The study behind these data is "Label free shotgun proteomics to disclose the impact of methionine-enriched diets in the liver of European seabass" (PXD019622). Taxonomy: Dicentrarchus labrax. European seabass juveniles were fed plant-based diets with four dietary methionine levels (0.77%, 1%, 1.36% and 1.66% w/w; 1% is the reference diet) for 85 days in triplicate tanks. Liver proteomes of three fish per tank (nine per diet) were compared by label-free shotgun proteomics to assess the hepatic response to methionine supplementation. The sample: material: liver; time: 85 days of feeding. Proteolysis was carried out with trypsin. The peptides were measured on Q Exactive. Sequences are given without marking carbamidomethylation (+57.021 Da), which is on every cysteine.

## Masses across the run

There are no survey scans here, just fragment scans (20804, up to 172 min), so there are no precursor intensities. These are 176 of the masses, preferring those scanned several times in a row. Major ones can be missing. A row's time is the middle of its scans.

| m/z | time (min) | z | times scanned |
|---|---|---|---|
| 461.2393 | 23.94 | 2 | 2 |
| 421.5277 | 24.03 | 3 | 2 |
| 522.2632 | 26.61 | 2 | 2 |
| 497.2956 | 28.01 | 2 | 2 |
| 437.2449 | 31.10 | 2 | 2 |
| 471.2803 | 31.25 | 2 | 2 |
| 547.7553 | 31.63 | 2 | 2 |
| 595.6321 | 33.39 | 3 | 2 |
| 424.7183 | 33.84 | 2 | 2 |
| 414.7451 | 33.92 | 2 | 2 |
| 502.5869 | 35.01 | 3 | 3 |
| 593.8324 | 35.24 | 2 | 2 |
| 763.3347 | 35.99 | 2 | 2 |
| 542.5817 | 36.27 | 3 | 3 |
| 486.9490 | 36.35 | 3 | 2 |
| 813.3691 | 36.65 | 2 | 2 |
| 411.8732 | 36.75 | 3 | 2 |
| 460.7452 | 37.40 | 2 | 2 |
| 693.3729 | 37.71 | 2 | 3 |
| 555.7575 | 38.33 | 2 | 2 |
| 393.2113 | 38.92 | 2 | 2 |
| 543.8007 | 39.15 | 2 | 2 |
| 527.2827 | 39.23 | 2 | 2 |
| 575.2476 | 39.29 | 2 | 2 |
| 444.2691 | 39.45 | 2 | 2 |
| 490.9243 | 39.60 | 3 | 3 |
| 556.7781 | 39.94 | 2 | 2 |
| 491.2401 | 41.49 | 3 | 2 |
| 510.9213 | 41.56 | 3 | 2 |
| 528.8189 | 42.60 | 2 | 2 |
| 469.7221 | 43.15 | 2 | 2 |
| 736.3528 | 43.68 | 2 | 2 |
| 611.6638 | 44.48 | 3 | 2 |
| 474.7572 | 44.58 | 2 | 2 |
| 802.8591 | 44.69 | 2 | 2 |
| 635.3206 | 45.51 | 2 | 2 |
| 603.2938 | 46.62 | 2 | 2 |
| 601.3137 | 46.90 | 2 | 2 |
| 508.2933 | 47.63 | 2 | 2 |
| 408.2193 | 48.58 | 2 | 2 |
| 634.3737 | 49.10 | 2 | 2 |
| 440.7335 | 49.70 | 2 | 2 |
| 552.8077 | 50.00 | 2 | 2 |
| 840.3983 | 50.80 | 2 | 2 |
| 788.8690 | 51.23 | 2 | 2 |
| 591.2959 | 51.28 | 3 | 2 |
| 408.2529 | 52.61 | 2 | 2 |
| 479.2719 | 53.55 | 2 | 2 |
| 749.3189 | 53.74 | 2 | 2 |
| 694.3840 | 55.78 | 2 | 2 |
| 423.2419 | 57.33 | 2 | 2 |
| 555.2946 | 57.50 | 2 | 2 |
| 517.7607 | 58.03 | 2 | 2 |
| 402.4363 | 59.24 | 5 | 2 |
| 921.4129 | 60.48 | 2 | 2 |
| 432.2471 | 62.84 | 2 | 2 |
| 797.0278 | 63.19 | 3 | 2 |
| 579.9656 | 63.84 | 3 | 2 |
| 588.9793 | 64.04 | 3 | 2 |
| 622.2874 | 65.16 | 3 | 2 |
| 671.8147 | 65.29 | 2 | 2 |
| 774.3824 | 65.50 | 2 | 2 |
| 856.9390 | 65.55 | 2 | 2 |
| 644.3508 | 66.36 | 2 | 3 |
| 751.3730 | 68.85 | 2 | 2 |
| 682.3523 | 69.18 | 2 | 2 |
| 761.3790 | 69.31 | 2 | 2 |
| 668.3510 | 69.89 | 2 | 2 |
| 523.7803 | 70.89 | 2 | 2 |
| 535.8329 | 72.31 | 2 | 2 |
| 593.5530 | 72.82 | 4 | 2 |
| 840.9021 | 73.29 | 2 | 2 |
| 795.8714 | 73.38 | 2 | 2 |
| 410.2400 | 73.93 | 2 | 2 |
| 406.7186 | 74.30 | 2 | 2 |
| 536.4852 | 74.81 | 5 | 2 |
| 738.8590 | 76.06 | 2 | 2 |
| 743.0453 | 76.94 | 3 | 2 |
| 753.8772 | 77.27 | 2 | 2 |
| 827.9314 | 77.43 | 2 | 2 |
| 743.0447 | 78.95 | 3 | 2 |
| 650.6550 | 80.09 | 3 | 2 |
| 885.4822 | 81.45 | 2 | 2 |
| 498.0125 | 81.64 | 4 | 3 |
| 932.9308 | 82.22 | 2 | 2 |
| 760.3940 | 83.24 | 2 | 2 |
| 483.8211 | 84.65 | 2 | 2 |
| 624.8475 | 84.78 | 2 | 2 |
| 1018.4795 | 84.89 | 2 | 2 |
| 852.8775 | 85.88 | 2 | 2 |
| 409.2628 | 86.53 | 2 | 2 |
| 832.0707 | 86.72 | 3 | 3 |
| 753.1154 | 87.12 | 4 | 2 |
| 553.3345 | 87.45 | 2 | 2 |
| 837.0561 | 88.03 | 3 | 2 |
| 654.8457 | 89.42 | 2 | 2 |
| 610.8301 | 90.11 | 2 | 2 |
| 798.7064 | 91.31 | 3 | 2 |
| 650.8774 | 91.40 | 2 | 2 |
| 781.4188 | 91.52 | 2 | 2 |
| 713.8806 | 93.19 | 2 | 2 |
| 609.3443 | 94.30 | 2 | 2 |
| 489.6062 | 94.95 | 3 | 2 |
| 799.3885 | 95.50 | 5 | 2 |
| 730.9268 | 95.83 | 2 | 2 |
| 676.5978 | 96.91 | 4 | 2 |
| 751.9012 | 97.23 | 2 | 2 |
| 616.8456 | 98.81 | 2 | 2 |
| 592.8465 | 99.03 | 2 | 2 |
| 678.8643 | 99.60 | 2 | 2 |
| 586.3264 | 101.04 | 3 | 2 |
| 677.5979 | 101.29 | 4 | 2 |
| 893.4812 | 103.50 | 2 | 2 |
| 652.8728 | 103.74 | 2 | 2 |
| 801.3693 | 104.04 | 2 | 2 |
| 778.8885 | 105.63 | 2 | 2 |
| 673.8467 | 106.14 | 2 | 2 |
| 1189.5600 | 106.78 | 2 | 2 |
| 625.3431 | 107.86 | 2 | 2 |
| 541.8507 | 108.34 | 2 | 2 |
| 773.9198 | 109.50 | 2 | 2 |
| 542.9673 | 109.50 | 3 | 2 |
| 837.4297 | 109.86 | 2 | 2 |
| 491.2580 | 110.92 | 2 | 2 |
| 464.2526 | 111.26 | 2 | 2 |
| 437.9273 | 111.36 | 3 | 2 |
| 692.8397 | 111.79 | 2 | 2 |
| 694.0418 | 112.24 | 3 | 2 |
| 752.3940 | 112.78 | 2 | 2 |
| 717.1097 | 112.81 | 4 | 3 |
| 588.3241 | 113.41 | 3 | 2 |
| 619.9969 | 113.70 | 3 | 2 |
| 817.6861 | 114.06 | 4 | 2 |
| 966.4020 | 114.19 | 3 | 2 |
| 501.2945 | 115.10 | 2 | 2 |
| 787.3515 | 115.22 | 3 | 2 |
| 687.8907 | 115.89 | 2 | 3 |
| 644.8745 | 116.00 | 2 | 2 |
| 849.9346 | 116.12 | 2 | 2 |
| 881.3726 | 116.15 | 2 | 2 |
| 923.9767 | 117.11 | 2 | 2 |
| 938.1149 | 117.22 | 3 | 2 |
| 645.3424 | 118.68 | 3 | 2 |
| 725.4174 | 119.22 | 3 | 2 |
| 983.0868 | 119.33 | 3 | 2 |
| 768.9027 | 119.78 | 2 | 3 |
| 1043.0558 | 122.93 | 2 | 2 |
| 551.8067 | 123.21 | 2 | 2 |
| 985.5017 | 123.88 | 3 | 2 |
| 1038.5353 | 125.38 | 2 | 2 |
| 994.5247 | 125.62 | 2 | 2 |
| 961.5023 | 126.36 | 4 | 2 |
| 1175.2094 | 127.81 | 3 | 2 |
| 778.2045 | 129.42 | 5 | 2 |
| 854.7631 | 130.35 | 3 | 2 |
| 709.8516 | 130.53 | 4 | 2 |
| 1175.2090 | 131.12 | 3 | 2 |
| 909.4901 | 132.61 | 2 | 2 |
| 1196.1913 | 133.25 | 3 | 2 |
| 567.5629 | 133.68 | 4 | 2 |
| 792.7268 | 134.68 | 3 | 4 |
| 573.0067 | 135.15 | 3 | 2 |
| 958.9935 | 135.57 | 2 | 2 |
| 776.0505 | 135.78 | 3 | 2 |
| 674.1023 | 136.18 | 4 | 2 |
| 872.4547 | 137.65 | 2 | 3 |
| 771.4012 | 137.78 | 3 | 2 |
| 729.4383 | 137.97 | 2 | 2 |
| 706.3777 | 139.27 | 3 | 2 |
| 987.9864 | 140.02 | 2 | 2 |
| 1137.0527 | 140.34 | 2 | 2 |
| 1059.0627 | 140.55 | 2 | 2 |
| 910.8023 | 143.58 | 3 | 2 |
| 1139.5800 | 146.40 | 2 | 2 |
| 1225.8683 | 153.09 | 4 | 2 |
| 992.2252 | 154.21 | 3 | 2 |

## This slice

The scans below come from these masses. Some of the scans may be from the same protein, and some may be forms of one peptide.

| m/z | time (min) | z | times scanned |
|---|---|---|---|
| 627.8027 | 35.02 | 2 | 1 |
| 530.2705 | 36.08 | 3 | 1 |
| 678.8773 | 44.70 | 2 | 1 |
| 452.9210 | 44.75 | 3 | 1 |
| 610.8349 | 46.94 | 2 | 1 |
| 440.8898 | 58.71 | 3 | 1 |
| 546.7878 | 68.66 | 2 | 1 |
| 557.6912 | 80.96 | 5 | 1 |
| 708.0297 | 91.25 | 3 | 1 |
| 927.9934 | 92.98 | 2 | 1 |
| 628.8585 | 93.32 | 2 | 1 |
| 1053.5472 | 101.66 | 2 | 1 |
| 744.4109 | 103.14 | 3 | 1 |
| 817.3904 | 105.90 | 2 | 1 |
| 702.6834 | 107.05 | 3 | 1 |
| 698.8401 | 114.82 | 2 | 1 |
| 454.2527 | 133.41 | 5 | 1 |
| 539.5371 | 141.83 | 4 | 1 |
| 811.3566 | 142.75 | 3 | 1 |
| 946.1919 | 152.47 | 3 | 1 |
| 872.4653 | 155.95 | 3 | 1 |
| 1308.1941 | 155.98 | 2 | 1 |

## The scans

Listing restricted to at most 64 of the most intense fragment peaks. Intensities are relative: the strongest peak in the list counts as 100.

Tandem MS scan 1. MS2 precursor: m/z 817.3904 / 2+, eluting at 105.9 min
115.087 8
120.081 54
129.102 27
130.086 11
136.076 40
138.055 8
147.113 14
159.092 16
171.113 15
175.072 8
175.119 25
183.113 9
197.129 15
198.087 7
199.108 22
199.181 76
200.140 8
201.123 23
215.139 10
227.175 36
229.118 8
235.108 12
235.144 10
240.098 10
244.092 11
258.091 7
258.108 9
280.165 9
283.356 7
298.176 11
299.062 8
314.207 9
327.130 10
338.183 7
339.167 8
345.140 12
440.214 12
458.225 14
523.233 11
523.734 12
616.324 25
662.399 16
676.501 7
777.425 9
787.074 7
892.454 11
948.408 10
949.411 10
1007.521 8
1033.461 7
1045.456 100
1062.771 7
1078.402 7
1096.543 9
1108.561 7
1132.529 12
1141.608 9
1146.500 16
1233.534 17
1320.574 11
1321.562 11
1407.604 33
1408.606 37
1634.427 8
Rank 1: IISSSTPCGDFFFR - 0.99
From: Trafficking protein particle complex subunit 8 (trappc8, A0A8C4HW93)
Assignments: 175.12 = y1 | 616.32 = y4 | 948.41 = y7 | 1045.46 = y8 | 523.23 = y8²⁺ | 1146.50 = y9 | 1233.53 = y10 | 1320.57 = y11 | 1407.60 = y12 | 227.18 = b2 | 314.21 = b3 | 199.18 = a2 | 171.11 = internal TP-CO | 175.07 = internal SS | 183.11 = internal IS-H2O | 199.11 = internal TP | 201.12 = internal IS | 258.09 = internal PC | 120.08 = imm F | 523.73 = y8²⁺ isotope | 949.41 = y7 isotope | 1408.61 = y12 isotope

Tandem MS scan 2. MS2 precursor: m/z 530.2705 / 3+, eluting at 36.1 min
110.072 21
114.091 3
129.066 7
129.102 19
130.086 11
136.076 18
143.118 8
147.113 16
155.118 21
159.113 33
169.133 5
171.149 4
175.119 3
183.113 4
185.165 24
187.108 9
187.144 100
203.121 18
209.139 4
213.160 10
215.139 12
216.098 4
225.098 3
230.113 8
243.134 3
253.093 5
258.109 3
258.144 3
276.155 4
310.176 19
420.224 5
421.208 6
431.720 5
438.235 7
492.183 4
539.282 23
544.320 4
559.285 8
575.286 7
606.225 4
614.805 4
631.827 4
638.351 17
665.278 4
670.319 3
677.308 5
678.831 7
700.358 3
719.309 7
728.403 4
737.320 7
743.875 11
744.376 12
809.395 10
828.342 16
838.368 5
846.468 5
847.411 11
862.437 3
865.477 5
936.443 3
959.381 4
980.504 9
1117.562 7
Rank 1: TLEQHDNIVTQYK - 0.99
From: General vesicular transport factor p115 (uso1, A0A8C4F614)
Assignments: 147.11 = y1 | 310.18 = y2 | 438.24 = y3 | 539.28 = y4 | 638.35 = y5 | 865.48 = y7 | 980.50 = y8 | 1117.56 = y9 | 559.29 = y9²⁺ | 744.38 = y12²⁺ | 215.14 = b2 | 838.37 = b7 | 129.10 = y1-H2O | 130.09 = y1-NH3 | 420.22 = y3-H2O | 421.21 = y3-NH3 | 614.81 = y10-NH3²⁺ | 678.83 = y11-H2O²⁺ | 187.14 = a2 | 185.17 = internal IV-CO | 213.16 = internal IV | 225.10 = internal HD-CO | 230.11 = internal TQ | 243.13 = internal LE | 253.09 = internal HD | 258.11 = internal EQ | 110.07 = imm H | 136.08 = imm Y

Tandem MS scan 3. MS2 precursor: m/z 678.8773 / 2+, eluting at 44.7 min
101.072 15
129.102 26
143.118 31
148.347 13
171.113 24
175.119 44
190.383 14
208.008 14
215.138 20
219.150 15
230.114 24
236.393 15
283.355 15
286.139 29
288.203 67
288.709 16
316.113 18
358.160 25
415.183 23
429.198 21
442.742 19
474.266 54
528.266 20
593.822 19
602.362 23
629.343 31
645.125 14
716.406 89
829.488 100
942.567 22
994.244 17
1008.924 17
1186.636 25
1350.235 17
Rank 1: VADELLNKGEIR - 0.99
From: Anion exchange protein (A0A8C4NLS8)
Assignments: 175.12 = y1 | 288.20 = y2 | 474.27 = y4 | 602.36 = y5 | 716.41 = y6 | 829.49 = y7 | 942.57 = y8 | 1186.64 = y10 | 593.82 = y10²⁺ | 629.34 = y11²⁺ | 171.11 = b2 | 286.14 = b3 | 415.18 = b4 | 528.27 = b5 | 143.12 = a2 | 316.11 = internal ADE | 358.16 = internal DEL | 429.20 = internal ADEL

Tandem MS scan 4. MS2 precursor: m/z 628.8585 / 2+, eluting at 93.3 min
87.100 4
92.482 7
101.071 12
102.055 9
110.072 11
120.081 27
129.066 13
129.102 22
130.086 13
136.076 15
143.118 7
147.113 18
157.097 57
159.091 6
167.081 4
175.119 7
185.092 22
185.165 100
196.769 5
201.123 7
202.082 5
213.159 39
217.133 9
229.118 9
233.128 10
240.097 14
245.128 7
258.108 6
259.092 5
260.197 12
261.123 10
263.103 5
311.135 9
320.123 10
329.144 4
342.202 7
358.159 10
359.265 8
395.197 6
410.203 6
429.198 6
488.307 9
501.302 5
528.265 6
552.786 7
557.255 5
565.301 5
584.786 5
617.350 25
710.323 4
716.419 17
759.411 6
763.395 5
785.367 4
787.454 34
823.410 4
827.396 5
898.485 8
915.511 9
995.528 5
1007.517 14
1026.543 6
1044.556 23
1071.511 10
Rank 1: LVEQAVEEVLK - 0.99
From: NAD kinase 2, mitochondrial (nadk2, A0A8P4GBN0)
Assignments: 147.11 = y1 | 260.20 = y2 | 359.27 = y3 | 488.31 = y4 | 617.35 = y5 | 716.42 = y6 | 787.45 = y7 | 915.51 = y8 | 1044.56 = y9 | 213.16 = b2 | 342.20 = b3 | 129.10 = y1-H2O | 130.09 = y1-NH3 | 898.49 = y8-NH3 | 1026.54 = y9-H2O | 185.17 = a2 | 201.12 = internal VE-CO | 229.12 = internal VE | 240.10 = internal EQ-H2O | 258.11 = internal EQ | 259.09 = internal EE | 311.14 = internal EQA-H2O | 329.14 = internal EQA | 358.16 = internal VEE | 429.20 = internal AVEE | 101.07 = imm Q | 102.06 = imm E

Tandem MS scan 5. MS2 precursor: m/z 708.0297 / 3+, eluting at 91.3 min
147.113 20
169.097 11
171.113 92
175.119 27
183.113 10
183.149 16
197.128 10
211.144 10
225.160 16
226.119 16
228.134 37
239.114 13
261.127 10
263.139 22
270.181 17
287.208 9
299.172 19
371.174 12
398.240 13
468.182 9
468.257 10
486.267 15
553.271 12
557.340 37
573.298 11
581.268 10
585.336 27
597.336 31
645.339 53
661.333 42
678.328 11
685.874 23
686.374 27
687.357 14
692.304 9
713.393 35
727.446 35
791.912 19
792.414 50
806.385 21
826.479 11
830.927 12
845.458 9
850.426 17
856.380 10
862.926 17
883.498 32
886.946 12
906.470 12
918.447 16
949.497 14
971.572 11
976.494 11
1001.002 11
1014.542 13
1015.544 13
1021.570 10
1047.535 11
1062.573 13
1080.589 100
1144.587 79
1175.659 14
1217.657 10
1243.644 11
Rank 1: VAVQLNDTHPAMAIPELM(ox)R - 0.90; alternatively VAVQLNDTHPAM(ox)AIPELMR - 0.10
Too few site-determining ions to place the modification firmly.
From: Alpha-1,4 glucan phosphorylase (pygl, A0A8C4IMS3)
Assignments under the best match: 175.12 = y1 | 661.33 = y5 | 845.46 = y7 | 976.49 = y8 | 1047.54 = y9 | 1144.59 = y10 | 806.39 = y14²⁺ | 862.93 = y15²⁺ | 171.11 = b2 | 270.18 = b3 | 398.24 = b4 | 597.34 = y5-CH4SO | 1080.59 = y10-CH4SO | 830.93 = y15-CH4SO²⁺ | 918.45 = y16-NH3²⁺ | 299.17 = internal AVQ | 371.17 = internal PAMA | 468.18 = internal NDTH

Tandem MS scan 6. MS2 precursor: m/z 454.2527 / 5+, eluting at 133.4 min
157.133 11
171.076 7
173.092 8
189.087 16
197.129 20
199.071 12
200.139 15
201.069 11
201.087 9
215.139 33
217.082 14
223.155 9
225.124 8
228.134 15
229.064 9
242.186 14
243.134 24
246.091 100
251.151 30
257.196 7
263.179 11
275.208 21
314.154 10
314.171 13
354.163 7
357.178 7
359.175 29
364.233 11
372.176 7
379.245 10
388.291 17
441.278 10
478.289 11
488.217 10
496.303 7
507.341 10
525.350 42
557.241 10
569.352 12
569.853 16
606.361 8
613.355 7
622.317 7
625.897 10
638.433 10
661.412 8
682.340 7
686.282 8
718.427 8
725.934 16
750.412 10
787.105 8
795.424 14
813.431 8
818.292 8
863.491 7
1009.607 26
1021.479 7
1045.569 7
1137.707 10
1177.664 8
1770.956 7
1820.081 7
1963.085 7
Rank 1: MNLESEIEALKEELIHLKK - 0.99
From: Keratin 18a, tandem duplicate 1 (LOC127377292, A0A8P4KAR8) (or a close relative)
Assignments: 275.21 = y2 | 388.29 = y3 | 525.35 = y4 | 263.18 = y4²⁺ | 638.43 = y5 | 1009.61 = y8 | 1137.71 = y9 | 569.35 = y9²⁺ | 625.90 = y10²⁺ | 661.41 = y11²⁺ | 441.28 = y11³⁺ | 725.93 = y12²⁺ | 246.09 = b2 | 359.18 = b3 | 488.22 = b4 | 257.20 = y2-H2O | 507.34 = y4-H2O | 496.30 = y8-H2O²⁺ | 229.06 = b2-NH3 | 557.24 = b5-H2O | 686.28 = b6-H2O | 173.09 = internal EA-CO | 189.09 = internal ES-CO | 199.07 = internal ES-H2O | 200.14 = internal NL-CO | 201.09 = internal EA | 215.14 = internal LE-CO | 217.08 = internal ES | 223.16 = internal IH-CO | 225.12 = internal LE-H2O | 228.13 = internal NL | 242.19 = internal LK | 243.13 = internal LE | 251.15 = internal IH | 314.17 = internal IEA | 354.16 = internal EIE-H2O | 357.18 = internal NLE | 364.23 = internal LIH | 372.18 = internal EIE | 379.25 = internal HLK | 569.85 = y9²⁺ isotope

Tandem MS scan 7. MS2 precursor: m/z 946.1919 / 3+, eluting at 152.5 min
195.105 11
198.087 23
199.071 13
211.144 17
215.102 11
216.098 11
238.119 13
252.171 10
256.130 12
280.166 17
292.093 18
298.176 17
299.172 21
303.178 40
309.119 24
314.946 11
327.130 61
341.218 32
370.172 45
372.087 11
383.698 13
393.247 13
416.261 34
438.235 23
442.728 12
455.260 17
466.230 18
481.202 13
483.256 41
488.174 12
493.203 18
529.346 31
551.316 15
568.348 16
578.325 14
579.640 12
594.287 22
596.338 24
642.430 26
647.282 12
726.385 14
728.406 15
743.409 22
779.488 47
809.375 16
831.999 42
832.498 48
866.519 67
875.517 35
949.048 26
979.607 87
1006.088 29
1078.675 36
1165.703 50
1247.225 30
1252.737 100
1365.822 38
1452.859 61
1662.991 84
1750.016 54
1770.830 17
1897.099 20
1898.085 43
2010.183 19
Rank 1: ESQPSANLLFSPISISSVLSHLLLGAR - 0.99
From: Serpin peptidase inhibitor, clade G (C1 inhibitor), member 1 (serping1, A0A8C4IUI1)
Assignments: 303.18 = y3 | 416.26 = y4 | 529.35 = y5 | 642.43 = y6 | 779.49 = y7 | 866.52 = y8 | 979.61 = y9 | 1078.68 = y10 | 1165.70 = y11 | 1252.74 = y12 | 1365.82 = y13 | 1452.86 = y14 | 1662.99 = y16 | 832.00 = y16²⁺ | 1750.02 = y17 | 875.52 = y17²⁺ | 1897.10 = y18 | 949.05 = y18²⁺ | 2010.18 = y19 | 199.07 = b2-H2O | 327.13 = b3-H2O | 809.38 = b8-H2O | 198.09 = internal SQ-H2O | 211.14 = internal PI | 216.10 = internal SQ | 238.12 = internal PSA-H2O | 256.13 = internal PSA | 280.17 = internal SPI-H2O | 298.18 = internal SPI | 299.17 = internal ANL | 341.22 = internal NLL | 370.17 = internal PSAN | 483.26 = internal PSANL | 596.34 = internal PSANLL | 832.50 = y16²⁺ isotope

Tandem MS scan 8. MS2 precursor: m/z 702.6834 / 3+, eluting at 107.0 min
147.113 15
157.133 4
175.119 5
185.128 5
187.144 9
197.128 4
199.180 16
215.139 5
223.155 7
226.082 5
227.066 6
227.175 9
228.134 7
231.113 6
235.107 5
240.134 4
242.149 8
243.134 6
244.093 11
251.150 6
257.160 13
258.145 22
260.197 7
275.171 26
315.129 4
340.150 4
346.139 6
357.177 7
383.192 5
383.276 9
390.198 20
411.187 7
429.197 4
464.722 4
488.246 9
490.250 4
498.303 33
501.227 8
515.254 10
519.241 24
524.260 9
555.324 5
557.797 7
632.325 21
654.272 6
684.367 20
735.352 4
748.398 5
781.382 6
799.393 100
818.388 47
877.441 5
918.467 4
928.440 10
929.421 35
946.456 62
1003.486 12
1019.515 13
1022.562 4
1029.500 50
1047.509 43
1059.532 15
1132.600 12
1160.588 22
Rank 1: RLLDGEDFTLQDALEDQK - 0.99
From: Keratin 18a, tandem duplicate 1 (LOC127377292, A0A8P4KAR8) (or a close relative)
Assignments: 147.11 = y1 | 275.17 = y2 | 390.20 = y3 | 519.24 = y4 | 632.33 = y5 | 818.39 = y7 | 1059.53 = y9 | 383.28 = b3 | 498.30 = b4 | 555.32 = b5 | 684.37 = b6 | 799.39 = b7 | 946.46 = b8 | 1047.51 = b9 | 524.26 = b9²⁺ | 1160.59 = b10 | 257.16 = y2-H2O | 258.15 = y2-NH3 | 501.23 = y4-H2O | 781.38 = b7-H2O | 1029.50 = b9-H2O | 515.25 = b9-H2O²⁺ | 918.47 = a8 | 1019.52 = a9 | 1132.60 = a10 | 157.13 = internal AL-CO | 185.13 = internal AL | 187.14 = internal TL-CO | 197.13 = internal TL-H2O | 199.18 = internal LL-CO | 215.14 = internal TL | 227.18 = internal LL | 242.15 = internal LQ | 243.13 = internal LE | 244.09 = internal QD | 315.13 = internal QDA | 357.18 = internal LQD | 429.20 = internal DALE

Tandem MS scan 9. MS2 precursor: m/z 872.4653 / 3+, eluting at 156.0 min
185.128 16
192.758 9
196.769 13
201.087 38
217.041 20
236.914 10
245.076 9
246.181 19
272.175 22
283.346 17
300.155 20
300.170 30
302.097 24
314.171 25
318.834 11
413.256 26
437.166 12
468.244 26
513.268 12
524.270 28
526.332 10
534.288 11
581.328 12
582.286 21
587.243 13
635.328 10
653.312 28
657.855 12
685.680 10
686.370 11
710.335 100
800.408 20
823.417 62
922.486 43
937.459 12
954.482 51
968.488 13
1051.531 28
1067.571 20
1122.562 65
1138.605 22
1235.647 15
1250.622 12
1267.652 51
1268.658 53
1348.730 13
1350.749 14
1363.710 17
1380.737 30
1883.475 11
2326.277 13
Rank 1: WLLLCNPGLAELIAEVIGEDYVK - 0.99
From: Alpha-1,4 glucan phosphorylase (pygl, A0A8C4IMS3)
Assignments: 246.18 = y2 | 524.27 = y4 | 653.31 = y5 | 710.34 = y6 | 823.42 = y7 | 922.49 = y8 | 1051.53 = y9 | 1122.56 = y10 | 1235.65 = y11 | 1348.73 = y12 | 300.17 = b2 | 413.26 = b3 | 526.33 = b4 | 686.37 = b5 | 800.41 = b6 | 954.48 = b8 | 1067.57 = b9 | 1138.61 = b10 | 1267.65 = b11 | 1380.74 = b12 | 937.46 = b8-NH3 | 1250.62 = b11-NH3 | 1363.71 = b12-NH3 | 272.18 = a2 | 185.13 = internal LA | 201.09 = internal AE | 245.08 = internal ED | 300.16 = internal AEV | 302.10 = internal GED | 314.17 = internal LAE | 468.24 = internal PGLAE | 581.33 = internal PGLAEL | 1268.66 = b11 isotope

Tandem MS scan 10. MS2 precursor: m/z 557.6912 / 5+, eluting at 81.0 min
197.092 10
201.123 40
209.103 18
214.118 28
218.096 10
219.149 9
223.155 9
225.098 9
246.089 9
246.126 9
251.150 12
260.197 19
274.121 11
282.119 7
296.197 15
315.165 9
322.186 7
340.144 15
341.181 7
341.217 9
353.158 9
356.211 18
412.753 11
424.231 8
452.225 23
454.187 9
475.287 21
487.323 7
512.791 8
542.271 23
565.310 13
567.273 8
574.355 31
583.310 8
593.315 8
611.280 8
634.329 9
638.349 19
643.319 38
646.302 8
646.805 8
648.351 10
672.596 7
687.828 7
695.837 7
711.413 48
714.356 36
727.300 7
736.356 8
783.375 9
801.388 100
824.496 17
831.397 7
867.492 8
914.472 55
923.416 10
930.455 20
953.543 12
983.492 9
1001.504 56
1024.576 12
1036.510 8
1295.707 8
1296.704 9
Rank 1: VNMAHLCIVGSHAVN(deam)GVAEIHSNIIK - 0.85; alternatively anything else - 0.15
From: Alpha-1,4 glucan phosphorylase (pygl, A0A8C4IMS3)
Assignments: 260.20 = y2 | 487.32 = y4 | 574.36 = y5 | 711.41 = y6 | 356.21 = y6²⁺ | 824.50 = y7 | 412.75 = y7²⁺ | 953.54 = y8 | 1024.58 = y9 | 512.79 = y9²⁺ | 648.35 = y12²⁺ | 214.12 = b2 | 695.84 = b13²⁺ | 831.40 = b16²⁺ | 197.09 = b2-NH3 | 282.12 = internal GSH | 315.17 = internal SNI | 322.19 = internal AHL | 340.14 = internal MAH | 341.22 = internal NII | 353.16 = internal GSHA | 452.23 = internal IHSN | 454.19 = internal NMAH

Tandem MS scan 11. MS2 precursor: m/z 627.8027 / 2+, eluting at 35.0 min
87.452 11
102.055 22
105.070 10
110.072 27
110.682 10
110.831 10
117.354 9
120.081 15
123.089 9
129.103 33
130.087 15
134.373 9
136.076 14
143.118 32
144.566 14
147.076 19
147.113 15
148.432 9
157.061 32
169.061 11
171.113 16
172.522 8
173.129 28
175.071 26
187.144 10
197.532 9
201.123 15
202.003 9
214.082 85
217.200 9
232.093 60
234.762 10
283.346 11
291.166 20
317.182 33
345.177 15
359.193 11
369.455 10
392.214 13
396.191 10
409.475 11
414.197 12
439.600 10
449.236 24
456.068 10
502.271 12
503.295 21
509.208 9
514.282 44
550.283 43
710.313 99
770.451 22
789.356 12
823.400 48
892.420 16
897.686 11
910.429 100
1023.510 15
Rank 1: SSGLSICTGTGSK - 0.99
From: NAD kinase 2, mitochondrial (nadk2, A0A8P4GBN0)
Assignments: 147.11 = y1 | 291.17 = y3 | 392.21 = y4 | 449.24 = y5 | 550.28 = y6 | 710.31 = y7 | 823.40 = y8 | 910.43 = y9 | 1023.51 = y10 | 175.07 = b2 | 232.09 = b3 | 345.18 = b4 | 129.10 = y1-H2O | 130.09 = y1-NH3 | 892.42 = y9-H2O | 157.06 = b2-H2O | 214.08 = b3-H2O | 414.20 = b5-H2O | 147.08 = a2 | 317.18 = a4 | 143.12 = internal GL-CO | 171.11 = internal GL | 173.13 = internal LS-CO | 201.12 = internal LS

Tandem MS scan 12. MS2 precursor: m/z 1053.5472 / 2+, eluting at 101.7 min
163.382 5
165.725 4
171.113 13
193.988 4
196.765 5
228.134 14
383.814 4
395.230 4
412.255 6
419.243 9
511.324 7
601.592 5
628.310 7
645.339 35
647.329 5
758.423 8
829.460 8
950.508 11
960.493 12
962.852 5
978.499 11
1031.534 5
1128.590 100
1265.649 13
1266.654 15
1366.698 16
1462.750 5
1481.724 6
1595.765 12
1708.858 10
Relative to scan 5, this peptide measures about 15.99 Da lighter. The peaks in common include that scan's b2. Shifted by that mass: that scan's y5 to 645.34, y7 to 829.46, y8 to 960.49, y9 to 1031.53, y10 to 1128.59.
Rank 1: VAVQLNDTHPAMAIPELMR - 0.99
From: Alpha-1,4 glucan phosphorylase (pygl, A0A8C4IMS3)
Assignments: 419.24 = y3 | 645.34 = y5 | 758.42 = y6 | 829.46 = y7 | 960.49 = y8 | 1031.53 = y9 | 1128.59 = y10 | 1265.65 = y11 | 1366.70 = y12 | 1481.72 = y13 | 1595.77 = y14 | 1708.86 = y15 | 171.11 = b2 | 511.32 = b5 | 978.50 = b9 | 628.31 = y5-NH3 | 950.51 = a9 | 228.13 = internal VQ | 412.26 = internal AVQL | 1266.65 = y11 isotope

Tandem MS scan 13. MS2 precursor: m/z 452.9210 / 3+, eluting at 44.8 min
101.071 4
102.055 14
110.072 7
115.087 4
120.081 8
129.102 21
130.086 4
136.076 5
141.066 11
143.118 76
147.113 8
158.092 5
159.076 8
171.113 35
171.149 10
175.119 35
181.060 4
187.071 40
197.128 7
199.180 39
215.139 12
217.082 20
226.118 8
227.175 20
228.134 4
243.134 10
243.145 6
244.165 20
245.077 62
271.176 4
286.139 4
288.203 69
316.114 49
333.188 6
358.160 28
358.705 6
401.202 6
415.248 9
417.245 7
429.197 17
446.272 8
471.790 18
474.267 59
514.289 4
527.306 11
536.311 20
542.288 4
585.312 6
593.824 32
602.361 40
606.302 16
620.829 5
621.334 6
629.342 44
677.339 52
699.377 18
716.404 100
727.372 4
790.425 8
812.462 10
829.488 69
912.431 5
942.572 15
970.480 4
The same neutral mass as scan 3, in a different charge state and at about the same time. Recurring here: scan 3's y2, y4, y5, y6, y7, y8, y10²⁺ and y11²⁺.
Rank 1: VADELLNKGEIR - 0.99
From: Anion exchange protein (A0A8C4NLS8)
Assignments: 175.12 = y1 | 288.20 = y2 | 417.25 = y3 | 474.27 = y4 | 602.36 = y5 | 716.40 = y6 | 358.71 = y6²⁺ | 829.49 = y7 | 415.25 = y7²⁺ | 942.57 = y8 | 471.79 = y8²⁺ | 536.31 = y9²⁺ | 593.82 = y10²⁺ | 629.34 = y11²⁺ | 171.11 = b2 | 286.14 = b3 | 158.09 = y1-NH3 | 271.18 = y2-NH3 | 699.38 = y6-NH3 | 812.46 = y7-NH3 | 527.31 = y9-H2O²⁺ | 585.31 = y10-NH3²⁺ | 620.83 = y11-NH3²⁺ | 143.12 = a2 | 159.08 = internal AD-CO | 187.07 = internal AD | 199.18 = internal LL-CO | 215.14 = internal EL-CO | 217.08 = internal DE-CO | 227.18 = internal LL | 228.13 = internal LN | 243.13 = internal EL | 243.15 = internal NK | 245.08 = internal DE | 316.11 = internal ADE | 358.16 = internal DEL | 429.20 = internal ADEL | 102.06 = imm E | 621.33 = y11-NH3²⁺ isotope

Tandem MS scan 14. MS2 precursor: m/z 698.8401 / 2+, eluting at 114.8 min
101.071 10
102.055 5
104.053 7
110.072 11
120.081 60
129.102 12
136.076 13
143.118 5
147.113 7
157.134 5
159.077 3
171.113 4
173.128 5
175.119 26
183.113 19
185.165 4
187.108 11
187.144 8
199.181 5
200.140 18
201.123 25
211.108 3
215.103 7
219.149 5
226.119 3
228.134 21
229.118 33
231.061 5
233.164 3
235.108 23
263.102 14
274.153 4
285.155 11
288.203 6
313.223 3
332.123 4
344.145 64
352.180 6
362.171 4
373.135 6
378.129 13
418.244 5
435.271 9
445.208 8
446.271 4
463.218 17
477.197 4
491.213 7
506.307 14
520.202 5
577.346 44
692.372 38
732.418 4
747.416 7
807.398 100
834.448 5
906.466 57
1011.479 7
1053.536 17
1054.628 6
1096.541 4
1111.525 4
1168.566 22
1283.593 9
Rank 1: LN(deam)DFVDDAAFIR - 0.99
From: Alpha-1,4 glucan phosphorylase (pygl, A0A8C4IMS3)
Assignments: 175.12 = y1 | 288.20 = y2 | 435.27 = y3 | 506.31 = y4 | 577.35 = y5 | 692.37 = y6 | 807.40 = y7 | 906.47 = y8 | 1053.54 = y9 | 1168.57 = y10 | 1283.59 = y11 | 229.12 = b2 | 344.15 = b3 | 491.21 = b4 | 418.24 = y3-NH3 | 211.11 = b2-H2O | 201.12 = a2 | 463.22 = a4 | 187.11 = internal VD-CO | 215.10 = internal VD | 231.06 = internal N(deam)D | 235.11 = internal DF-CO | 263.10 = internal DF | 362.17 = internal DFV | 373.14 = internal DDAA | 378.13 = internal N(deam)DF | 477.20 = internal N(deam)DFV | 120.08 = imm F

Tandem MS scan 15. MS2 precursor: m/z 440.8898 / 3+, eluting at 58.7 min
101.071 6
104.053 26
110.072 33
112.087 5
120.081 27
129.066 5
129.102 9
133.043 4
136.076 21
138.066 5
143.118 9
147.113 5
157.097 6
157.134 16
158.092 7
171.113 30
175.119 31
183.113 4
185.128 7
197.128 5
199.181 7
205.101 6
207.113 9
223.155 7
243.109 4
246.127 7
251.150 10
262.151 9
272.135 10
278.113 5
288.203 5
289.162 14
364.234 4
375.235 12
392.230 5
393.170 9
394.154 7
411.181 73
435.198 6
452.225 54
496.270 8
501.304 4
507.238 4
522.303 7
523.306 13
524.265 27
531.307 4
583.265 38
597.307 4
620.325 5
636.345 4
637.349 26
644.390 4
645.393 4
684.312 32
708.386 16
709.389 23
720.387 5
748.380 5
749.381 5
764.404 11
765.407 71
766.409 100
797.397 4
Rank 1: CLHIITMYNR - 0.99
From: Alpha-1,4 glucan phosphorylase (pygl, A0A8C4IMS3)
Assignments: 175.12 = y1 | 289.16 = y2 | 452.23 = y3 | 583.27 = y4 | 684.31 = y5 | 797.40 = y6 | 411.18 = b3 | 524.27 = b4 | 637.35 = b5 | 158.09 = y1-NH3 | 272.14 = y2-NH3 | 435.20 = y3-NH3 | 393.17 = b3-H2O | 720.39 = b6-H2O | 133.04 = a1 | 246.13 = a2 | 496.27 = a4 | 223.16 = internal LH-CO | 251.15 = internal LH | 278.11 = internal YN | 364.23 = internal LHI | 104.05 = imm M | 110.07 = imm H | 112.09 = imm R-NH3 | 136.08 = imm Y

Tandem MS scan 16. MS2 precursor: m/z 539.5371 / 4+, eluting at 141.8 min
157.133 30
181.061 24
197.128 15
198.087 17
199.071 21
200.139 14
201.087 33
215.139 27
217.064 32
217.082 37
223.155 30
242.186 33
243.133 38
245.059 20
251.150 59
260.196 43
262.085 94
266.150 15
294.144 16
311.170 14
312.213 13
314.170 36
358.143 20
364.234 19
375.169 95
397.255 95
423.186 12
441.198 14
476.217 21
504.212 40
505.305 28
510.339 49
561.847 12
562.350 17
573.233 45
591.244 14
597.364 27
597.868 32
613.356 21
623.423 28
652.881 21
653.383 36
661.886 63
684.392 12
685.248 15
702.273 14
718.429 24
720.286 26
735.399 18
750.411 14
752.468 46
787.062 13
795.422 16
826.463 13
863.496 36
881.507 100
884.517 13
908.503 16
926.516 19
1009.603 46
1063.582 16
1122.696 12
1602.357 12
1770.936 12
Rank 1: M(ox)NLESEIEALKEELIHLK - 0.99
From: Keratin 18a, tandem duplicate 1 (LOC127377292, A0A8P4KAR8) (or a close relative)
Assignments: 260.20 = y2 | 397.26 = y3 | 510.34 = y4 | 623.42 = y5 | 312.21 = y5²⁺ | 752.47 = y6 | 881.51 = y7 | 1009.60 = y8 | 505.31 = y8²⁺ | 1122.70 = y9 | 561.85 = y9²⁺ | 597.36 = y10²⁺ | 661.89 = y11²⁺ | 718.43 = y12²⁺ | 826.46 = y14²⁺ | 262.09 = b2 | 375.17 = b3 | 504.21 = b4 | 591.24 = b5 | 720.29 = b6 | 242.19 = y2-H2O | 863.50 = y7-H2O | 652.88 = y11-H2O²⁺ | 198.09 = b2-CH4SO | 245.06 = b2-NH3 | 311.17 = b3-CH4SO | 358.14 = b3-NH3 | 573.23 = b5-H2O | 702.27 = b6-H2O | 476.22 = a4 | 199.07 = internal ES-H2O | 201.09 = internal EA | 215.14 = internal LE-CO | 217.08 = internal ES | 223.16 = internal IH-CO | 243.13 = internal LE | 251.15 = internal IH | 314.17 = internal IEA | 364.23 = internal LIH | 597.87 = y10²⁺ isotope

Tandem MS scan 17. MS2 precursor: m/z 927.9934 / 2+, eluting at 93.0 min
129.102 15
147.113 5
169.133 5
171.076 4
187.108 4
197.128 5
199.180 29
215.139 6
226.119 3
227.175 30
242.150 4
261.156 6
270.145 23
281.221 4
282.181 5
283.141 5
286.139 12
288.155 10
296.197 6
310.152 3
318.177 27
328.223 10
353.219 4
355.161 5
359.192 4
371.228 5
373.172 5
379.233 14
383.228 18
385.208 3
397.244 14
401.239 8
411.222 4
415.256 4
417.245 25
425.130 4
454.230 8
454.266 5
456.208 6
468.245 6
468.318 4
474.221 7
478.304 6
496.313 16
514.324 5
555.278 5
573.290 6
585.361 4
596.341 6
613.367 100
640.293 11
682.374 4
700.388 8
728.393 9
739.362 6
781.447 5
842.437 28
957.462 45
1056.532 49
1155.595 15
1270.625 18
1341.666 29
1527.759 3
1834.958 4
Rank 1: LITSVADVVN(deam)NDPVVGNK - 0.95
From: Alpha-1,4 glucan phosphorylase (pygl, A0A8C4IMS3)
Assignments: 147.11 = y1 | 261.16 = y2 | 318.18 = y3 | 417.25 = y4 | 613.37 = y6 | 728.39 = y7 | 842.44 = y8 | 957.46 = y9 | 1056.53 = y10 | 1155.60 = y11 | 1270.63 = y12 | 1341.67 = y13 | 1527.76 = y15 | 227.18 = b2 | 328.22 = b3 | 415.26 = b4 | 514.32 = b5 | 585.36 = b6 | 700.39 = b7 | 129.10 = y1-H2O | 596.34 = y6-NH3 | 397.24 = b4-H2O | 496.31 = b5-H2O | 682.37 = b7-H2O | 781.45 = b8-H2O | 199.18 = a2 | 169.13 = internal PV-CO | 187.11 = internal SV | 197.13 = internal PV | 215.14 = internal IT | 270.15 = internal TSV-H2O | 286.14 = internal VAD | 288.16 = internal TSV | 296.20 = internal PVV | 353.22 = internal PVVG | 359.19 = internal TSVA | 373.17 = internal SVAD | 385.21 = internal VADV | 401.24 = internal ITSV | 411.22 = internal DPVV

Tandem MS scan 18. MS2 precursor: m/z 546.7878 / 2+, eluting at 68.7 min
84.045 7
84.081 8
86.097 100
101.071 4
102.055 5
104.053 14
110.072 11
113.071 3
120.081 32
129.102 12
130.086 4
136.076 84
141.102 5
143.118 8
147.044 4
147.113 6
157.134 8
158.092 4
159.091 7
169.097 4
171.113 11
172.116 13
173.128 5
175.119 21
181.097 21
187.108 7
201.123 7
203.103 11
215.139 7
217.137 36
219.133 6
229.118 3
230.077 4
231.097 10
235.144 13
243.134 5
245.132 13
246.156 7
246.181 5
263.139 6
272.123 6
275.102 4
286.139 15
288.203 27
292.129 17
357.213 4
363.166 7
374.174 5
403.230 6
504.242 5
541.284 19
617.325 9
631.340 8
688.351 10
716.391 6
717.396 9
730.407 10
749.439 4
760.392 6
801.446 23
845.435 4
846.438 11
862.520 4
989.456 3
Rank 1: YQAVLDDLR - 0.99
From: Keratin 18a, tandem duplicate 1 (LOC127377292, A0A8P4KAR8) (or a close relative)
Assignments: 175.12 = y1 | 288.20 = y2 | 403.23 = y3 | 631.34 = y5 | 730.41 = y6 | 801.45 = y7 | 292.13 = b2 | 363.17 = b3 | 158.09 = y1-NH3 | 275.10 = b2-NH3 | 143.12 = internal AV-CO | 171.11 = internal AV | 201.12 = internal LD-CO | 229.12 = internal LD | 84.05 = imm Q-NH3 | 86.10 = imm L/I | 101.07 = imm Q | 136.08 = imm Y

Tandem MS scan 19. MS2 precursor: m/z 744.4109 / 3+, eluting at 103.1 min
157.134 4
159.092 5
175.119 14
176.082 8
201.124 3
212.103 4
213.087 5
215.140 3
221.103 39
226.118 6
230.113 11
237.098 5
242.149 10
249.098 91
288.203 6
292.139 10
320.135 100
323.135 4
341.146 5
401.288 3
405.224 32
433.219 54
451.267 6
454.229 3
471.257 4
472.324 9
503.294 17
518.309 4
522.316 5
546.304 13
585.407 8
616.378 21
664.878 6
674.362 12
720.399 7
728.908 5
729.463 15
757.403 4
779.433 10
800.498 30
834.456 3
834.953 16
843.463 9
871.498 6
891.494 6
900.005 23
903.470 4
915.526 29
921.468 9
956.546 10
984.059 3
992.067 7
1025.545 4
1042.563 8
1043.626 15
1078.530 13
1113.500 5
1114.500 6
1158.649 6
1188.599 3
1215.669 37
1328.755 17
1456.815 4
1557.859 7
Rank 1: (pyro)-QHALLQTQLGDKDALINTLR - 0.99
From: General vesicular transport factor p115 (uso1, A0A8C4F614)
Assignments: 175.12 = y1 | 288.20 = y2 | 503.29 = y4 | 616.38 = y5 | 729.46 = y6 | 800.50 = y7 | 915.53 = y8 | 1043.63 = y9 | 522.32 = y9²⁺ | 1158.65 = y10 | 1215.67 = y11 | 1328.76 = y12 | 664.88 = y12²⁺ | 1456.82 = y13 | 728.91 = y13²⁺ | 1557.86 = y14 | 779.43 = y14²⁺ | 843.46 = y15²⁺ | 900.01 = y16²⁺ | 956.55 = y17²⁺ | 992.07 = y18²⁺ | 249.10 = b2 | 320.14 = b3 | 433.22 = b4 | 546.30 = b5 | 674.36 = b6 | 903.47 = b8 | 1188.60 = b11 | 720.40 = y13-NH3²⁺ | 834.46 = y15-H2O²⁺ | 834.95 = y15-NH3²⁺ | 891.49 = y16-NH3²⁺ | 757.40 = b7-H2O | 221.10 = a2 | 292.14 = a3 | 405.22 = a4 | 518.31 = a5 | 212.10 = internal QT-H2O | 230.11 = internal QT | 242.15 = internal LQ | 471.26 = internal LQTQ
Probably mixed in: ITVHPGWTGELGNGNDIAILR, charge 3, m/z 745.06; its peaks: 215.14 = b2 | 401.29 = y3 | 451.27 = b4 | 472.32 = y4 | 585.41 = y5 | 871.50 = y8 | 1042.56 = y10 | 1078.53 = b10

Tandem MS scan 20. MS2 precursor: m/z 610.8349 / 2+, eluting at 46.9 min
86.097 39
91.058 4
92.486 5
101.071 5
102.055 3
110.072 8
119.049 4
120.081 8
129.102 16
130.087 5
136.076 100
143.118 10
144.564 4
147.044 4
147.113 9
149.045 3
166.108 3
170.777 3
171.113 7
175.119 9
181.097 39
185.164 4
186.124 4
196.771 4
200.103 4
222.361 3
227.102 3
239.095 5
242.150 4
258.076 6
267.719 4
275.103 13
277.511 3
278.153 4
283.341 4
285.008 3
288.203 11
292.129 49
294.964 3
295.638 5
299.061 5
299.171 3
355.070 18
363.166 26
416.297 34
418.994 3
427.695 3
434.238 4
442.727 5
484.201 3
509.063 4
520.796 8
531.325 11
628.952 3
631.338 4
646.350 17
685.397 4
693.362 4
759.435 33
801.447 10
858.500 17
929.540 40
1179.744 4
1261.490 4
Against scan 18, the neutral mass is about 128.09 Da heavier. Shared peaks include scan 18's b2 and b3. Shifted by that mass: scan 18's y2 to 416.30 (y3 here), y3 to 531.33 (y4 here), y5 to 759.44 (y6 here), y6 to 858.50 (y7 here), y7 to 929.54 (y8 here).
Rank 1: YQAVLDDLRK - 0.99
From: Keratin 18a, tandem duplicate 1 (LOC127377292, A0A8P4KAR8) (or a close relative)
Assignments: 147.11 = y1 | 416.30 = y3 | 531.33 = y4 | 646.35 = y5 | 759.44 = y6 | 858.50 = y7 | 929.54 = y8 | 292.13 = b2 | 363.17 = b3 | 129.10 = y1-H2O | 130.09 = y1-NH3 | 275.10 = b2-NH3 | 143.12 = internal AV-CO | 171.11 = internal AV | 200.10 = internal QA | 299.17 = internal QAV | 86.10 = imm L/I | 101.07 = imm Q | 136.08 = imm Y

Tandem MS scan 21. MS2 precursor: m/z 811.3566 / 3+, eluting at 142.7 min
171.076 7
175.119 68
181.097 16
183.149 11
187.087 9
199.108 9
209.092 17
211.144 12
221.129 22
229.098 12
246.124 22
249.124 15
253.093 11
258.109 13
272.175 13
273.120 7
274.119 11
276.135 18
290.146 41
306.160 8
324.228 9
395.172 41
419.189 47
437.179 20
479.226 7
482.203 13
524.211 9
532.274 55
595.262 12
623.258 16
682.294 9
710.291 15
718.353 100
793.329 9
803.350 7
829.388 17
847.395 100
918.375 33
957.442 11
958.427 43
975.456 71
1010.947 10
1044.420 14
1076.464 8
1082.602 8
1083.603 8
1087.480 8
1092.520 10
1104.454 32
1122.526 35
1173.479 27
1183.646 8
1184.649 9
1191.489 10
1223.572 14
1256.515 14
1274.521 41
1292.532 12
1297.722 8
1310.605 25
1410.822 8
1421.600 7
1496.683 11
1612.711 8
Rank 1: EPWSPSHDWSTFQEWLEDR - 0.99
From: Carboxymethylenebutenolidase homolog (A0A8C4I0F4)
Assignments: 175.12 = y1 | 290.15 = y2 | 419.19 = y3 | 532.27 = y4 | 718.35 = y5 | 847.40 = y6 | 975.46 = y7 | 1122.53 = y8 | 1223.57 = y9 | 1310.61 = y10 | 1496.68 = y11 | 273.12 = y2-NH3 | 829.39 = y6-H2O | 957.44 = y7-H2O | 958.43 = y7-NH3 | 479.23 = y7-H2O²⁺ | 209.09 = b2-H2O | 395.17 = b3-H2O | 482.20 = b4-H2O | 803.35 = b7-H2O | 918.38 = b8-H2O | 1104.45 = b9-H2O | 1191.49 = b10-H2O | 1292.53 = b11-H2O | 199.11 = a2 | 221.13 = internal TF-CO | 246.12 = internal WS-CO | 249.12 = internal TF | 253.09 = internal HD | 258.11 = internal QE | 274.12 = internal WS | 276.14 = internal FQ | 437.18 = internal PSHD | 623.26 = internal PSHDW | 710.29 = internal PSHDWS

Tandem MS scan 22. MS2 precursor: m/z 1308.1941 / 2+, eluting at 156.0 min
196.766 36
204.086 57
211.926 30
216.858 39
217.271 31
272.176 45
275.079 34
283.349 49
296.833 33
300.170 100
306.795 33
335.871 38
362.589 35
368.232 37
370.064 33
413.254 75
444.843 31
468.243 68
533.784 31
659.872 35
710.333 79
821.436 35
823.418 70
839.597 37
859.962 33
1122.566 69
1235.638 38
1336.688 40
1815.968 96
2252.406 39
The same neutral mass as scan 9, at another charge and at about the same time. Recurring here: that scan's b2, b3, y6, y7, y10 and y11.
Rank 1: WLLLCNPGLAELIAEVIGEDYVK - 0.90
From: Alpha-1,4 glucan phosphorylase (pygl, A0A8C4IMS3)
Assignments: 710.33 = y6 | 823.42 = y7 | 1122.57 = y10 | 1235.64 = y11 | 859.96 = y16²⁺ | 1815.97 = y17 | 300.17 = b2 | 413.25 = b3 | 272.18 = a2 | 275.08 = internal CN | 468.24 = internal PGLAE

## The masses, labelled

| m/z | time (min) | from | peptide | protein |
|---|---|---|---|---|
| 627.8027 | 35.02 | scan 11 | SSGLSICTGTGSK | nadk2 |
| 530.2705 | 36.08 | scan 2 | TLEQHDNIVTQYK | uso1 |
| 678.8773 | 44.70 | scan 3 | VADELLNKGEIR | Anion exchange protein (A0A8C4NLS8) |
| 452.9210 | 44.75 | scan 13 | VADELLNKGEIR | Anion exchange protein (A0A8C4NLS8) |
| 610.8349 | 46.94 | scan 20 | YQAVLDDLRK | Keratin 18a, tandem duplicate 1 (A0A8P4KAR8) (or a close relative) |
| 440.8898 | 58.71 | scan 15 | CLHIITMYNR | pygl |
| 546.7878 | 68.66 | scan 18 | YQAVLDDLR | Keratin 18a, tandem duplicate 1 (A0A8P4KAR8) (or a close relative) |
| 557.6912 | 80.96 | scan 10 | VNMAHLCIVGSHAVN(deam)GVAEIHSNIIK | pygl |
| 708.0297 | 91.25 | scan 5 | VAVQLNDTHPAMAIPELM(ox)R (site uncertain) | pygl |
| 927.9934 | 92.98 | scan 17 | LITSVADVVN(deam)NDPVVGNK | pygl |
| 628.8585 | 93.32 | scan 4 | LVEQAVEEVLK | nadk2 |
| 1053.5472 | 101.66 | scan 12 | VAVQLNDTHPAMAIPELMR | pygl |
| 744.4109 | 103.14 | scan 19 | (pyro)-QHALLQTQLGDKDALINTLR | uso1 |
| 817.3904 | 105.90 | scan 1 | IISSSTPCGDFFFR | trappc8 |
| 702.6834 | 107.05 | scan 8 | RLLDGEDFTLQDALEDQK | Keratin 18a, tandem duplicate 1 (A0A8P4KAR8) (or a close relative) |
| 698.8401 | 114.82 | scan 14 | LN(deam)DFVDDAAFIR | pygl |
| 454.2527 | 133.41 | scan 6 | MNLESEIEALKEELIHLKK | Keratin 18a, tandem duplicate 1 (A0A8P4KAR8) (or a close relative) |
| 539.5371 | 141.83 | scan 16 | M(ox)NLESEIEALKEELIHLK | Keratin 18a, tandem duplicate 1 (A0A8P4KAR8) (or a close relative) |
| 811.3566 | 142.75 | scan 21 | EPWSPSHDWSTFQEWLEDR | Carboxymethylenebutenolidase homolog (A0A8C4I0F4) |
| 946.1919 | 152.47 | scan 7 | ESQPSANLLFSPISISSVLSHLLLGAR | serping1 |
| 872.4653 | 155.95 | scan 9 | WLLLCNPGLAELIAEVIGEDYVK | pygl |
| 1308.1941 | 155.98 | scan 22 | WLLLCNPGLAELIAEVIGEDYVK | pygl |

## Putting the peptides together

- Scans 2 and 19: 2 peptides of General vesicular transport factor p115 (uso1, A0A8C4F614). These scans cover residues 667-679 and 769-788 of its 972 residues.
- Scans 4 and 11: 2 peptides of NAD kinase 2, mitochondrial (nadk2, A0A8P4GBN0). These scans cover residues 312-324 and 333-343 of its 449 residues.
- Scans 5, 9, 10, 12, 14, 15, 17 and 22: 6 peptides of Alpha-1,4 glucan phosphorylase (pygl, A0A8C4IMS3). These scans cover residues 371-389, 477-502, 529-551, 559-570, 618-627 and 660-677 of its 892 residues.
- Scans 6, 8, 16, 18 and 20: 5 peptides of Keratin 18a, tandem duplicate 1 (LOC127377292, A0A8P4KAR8). These scans cover residues 135-144, 203-221 and 388-405 of its 433 residues.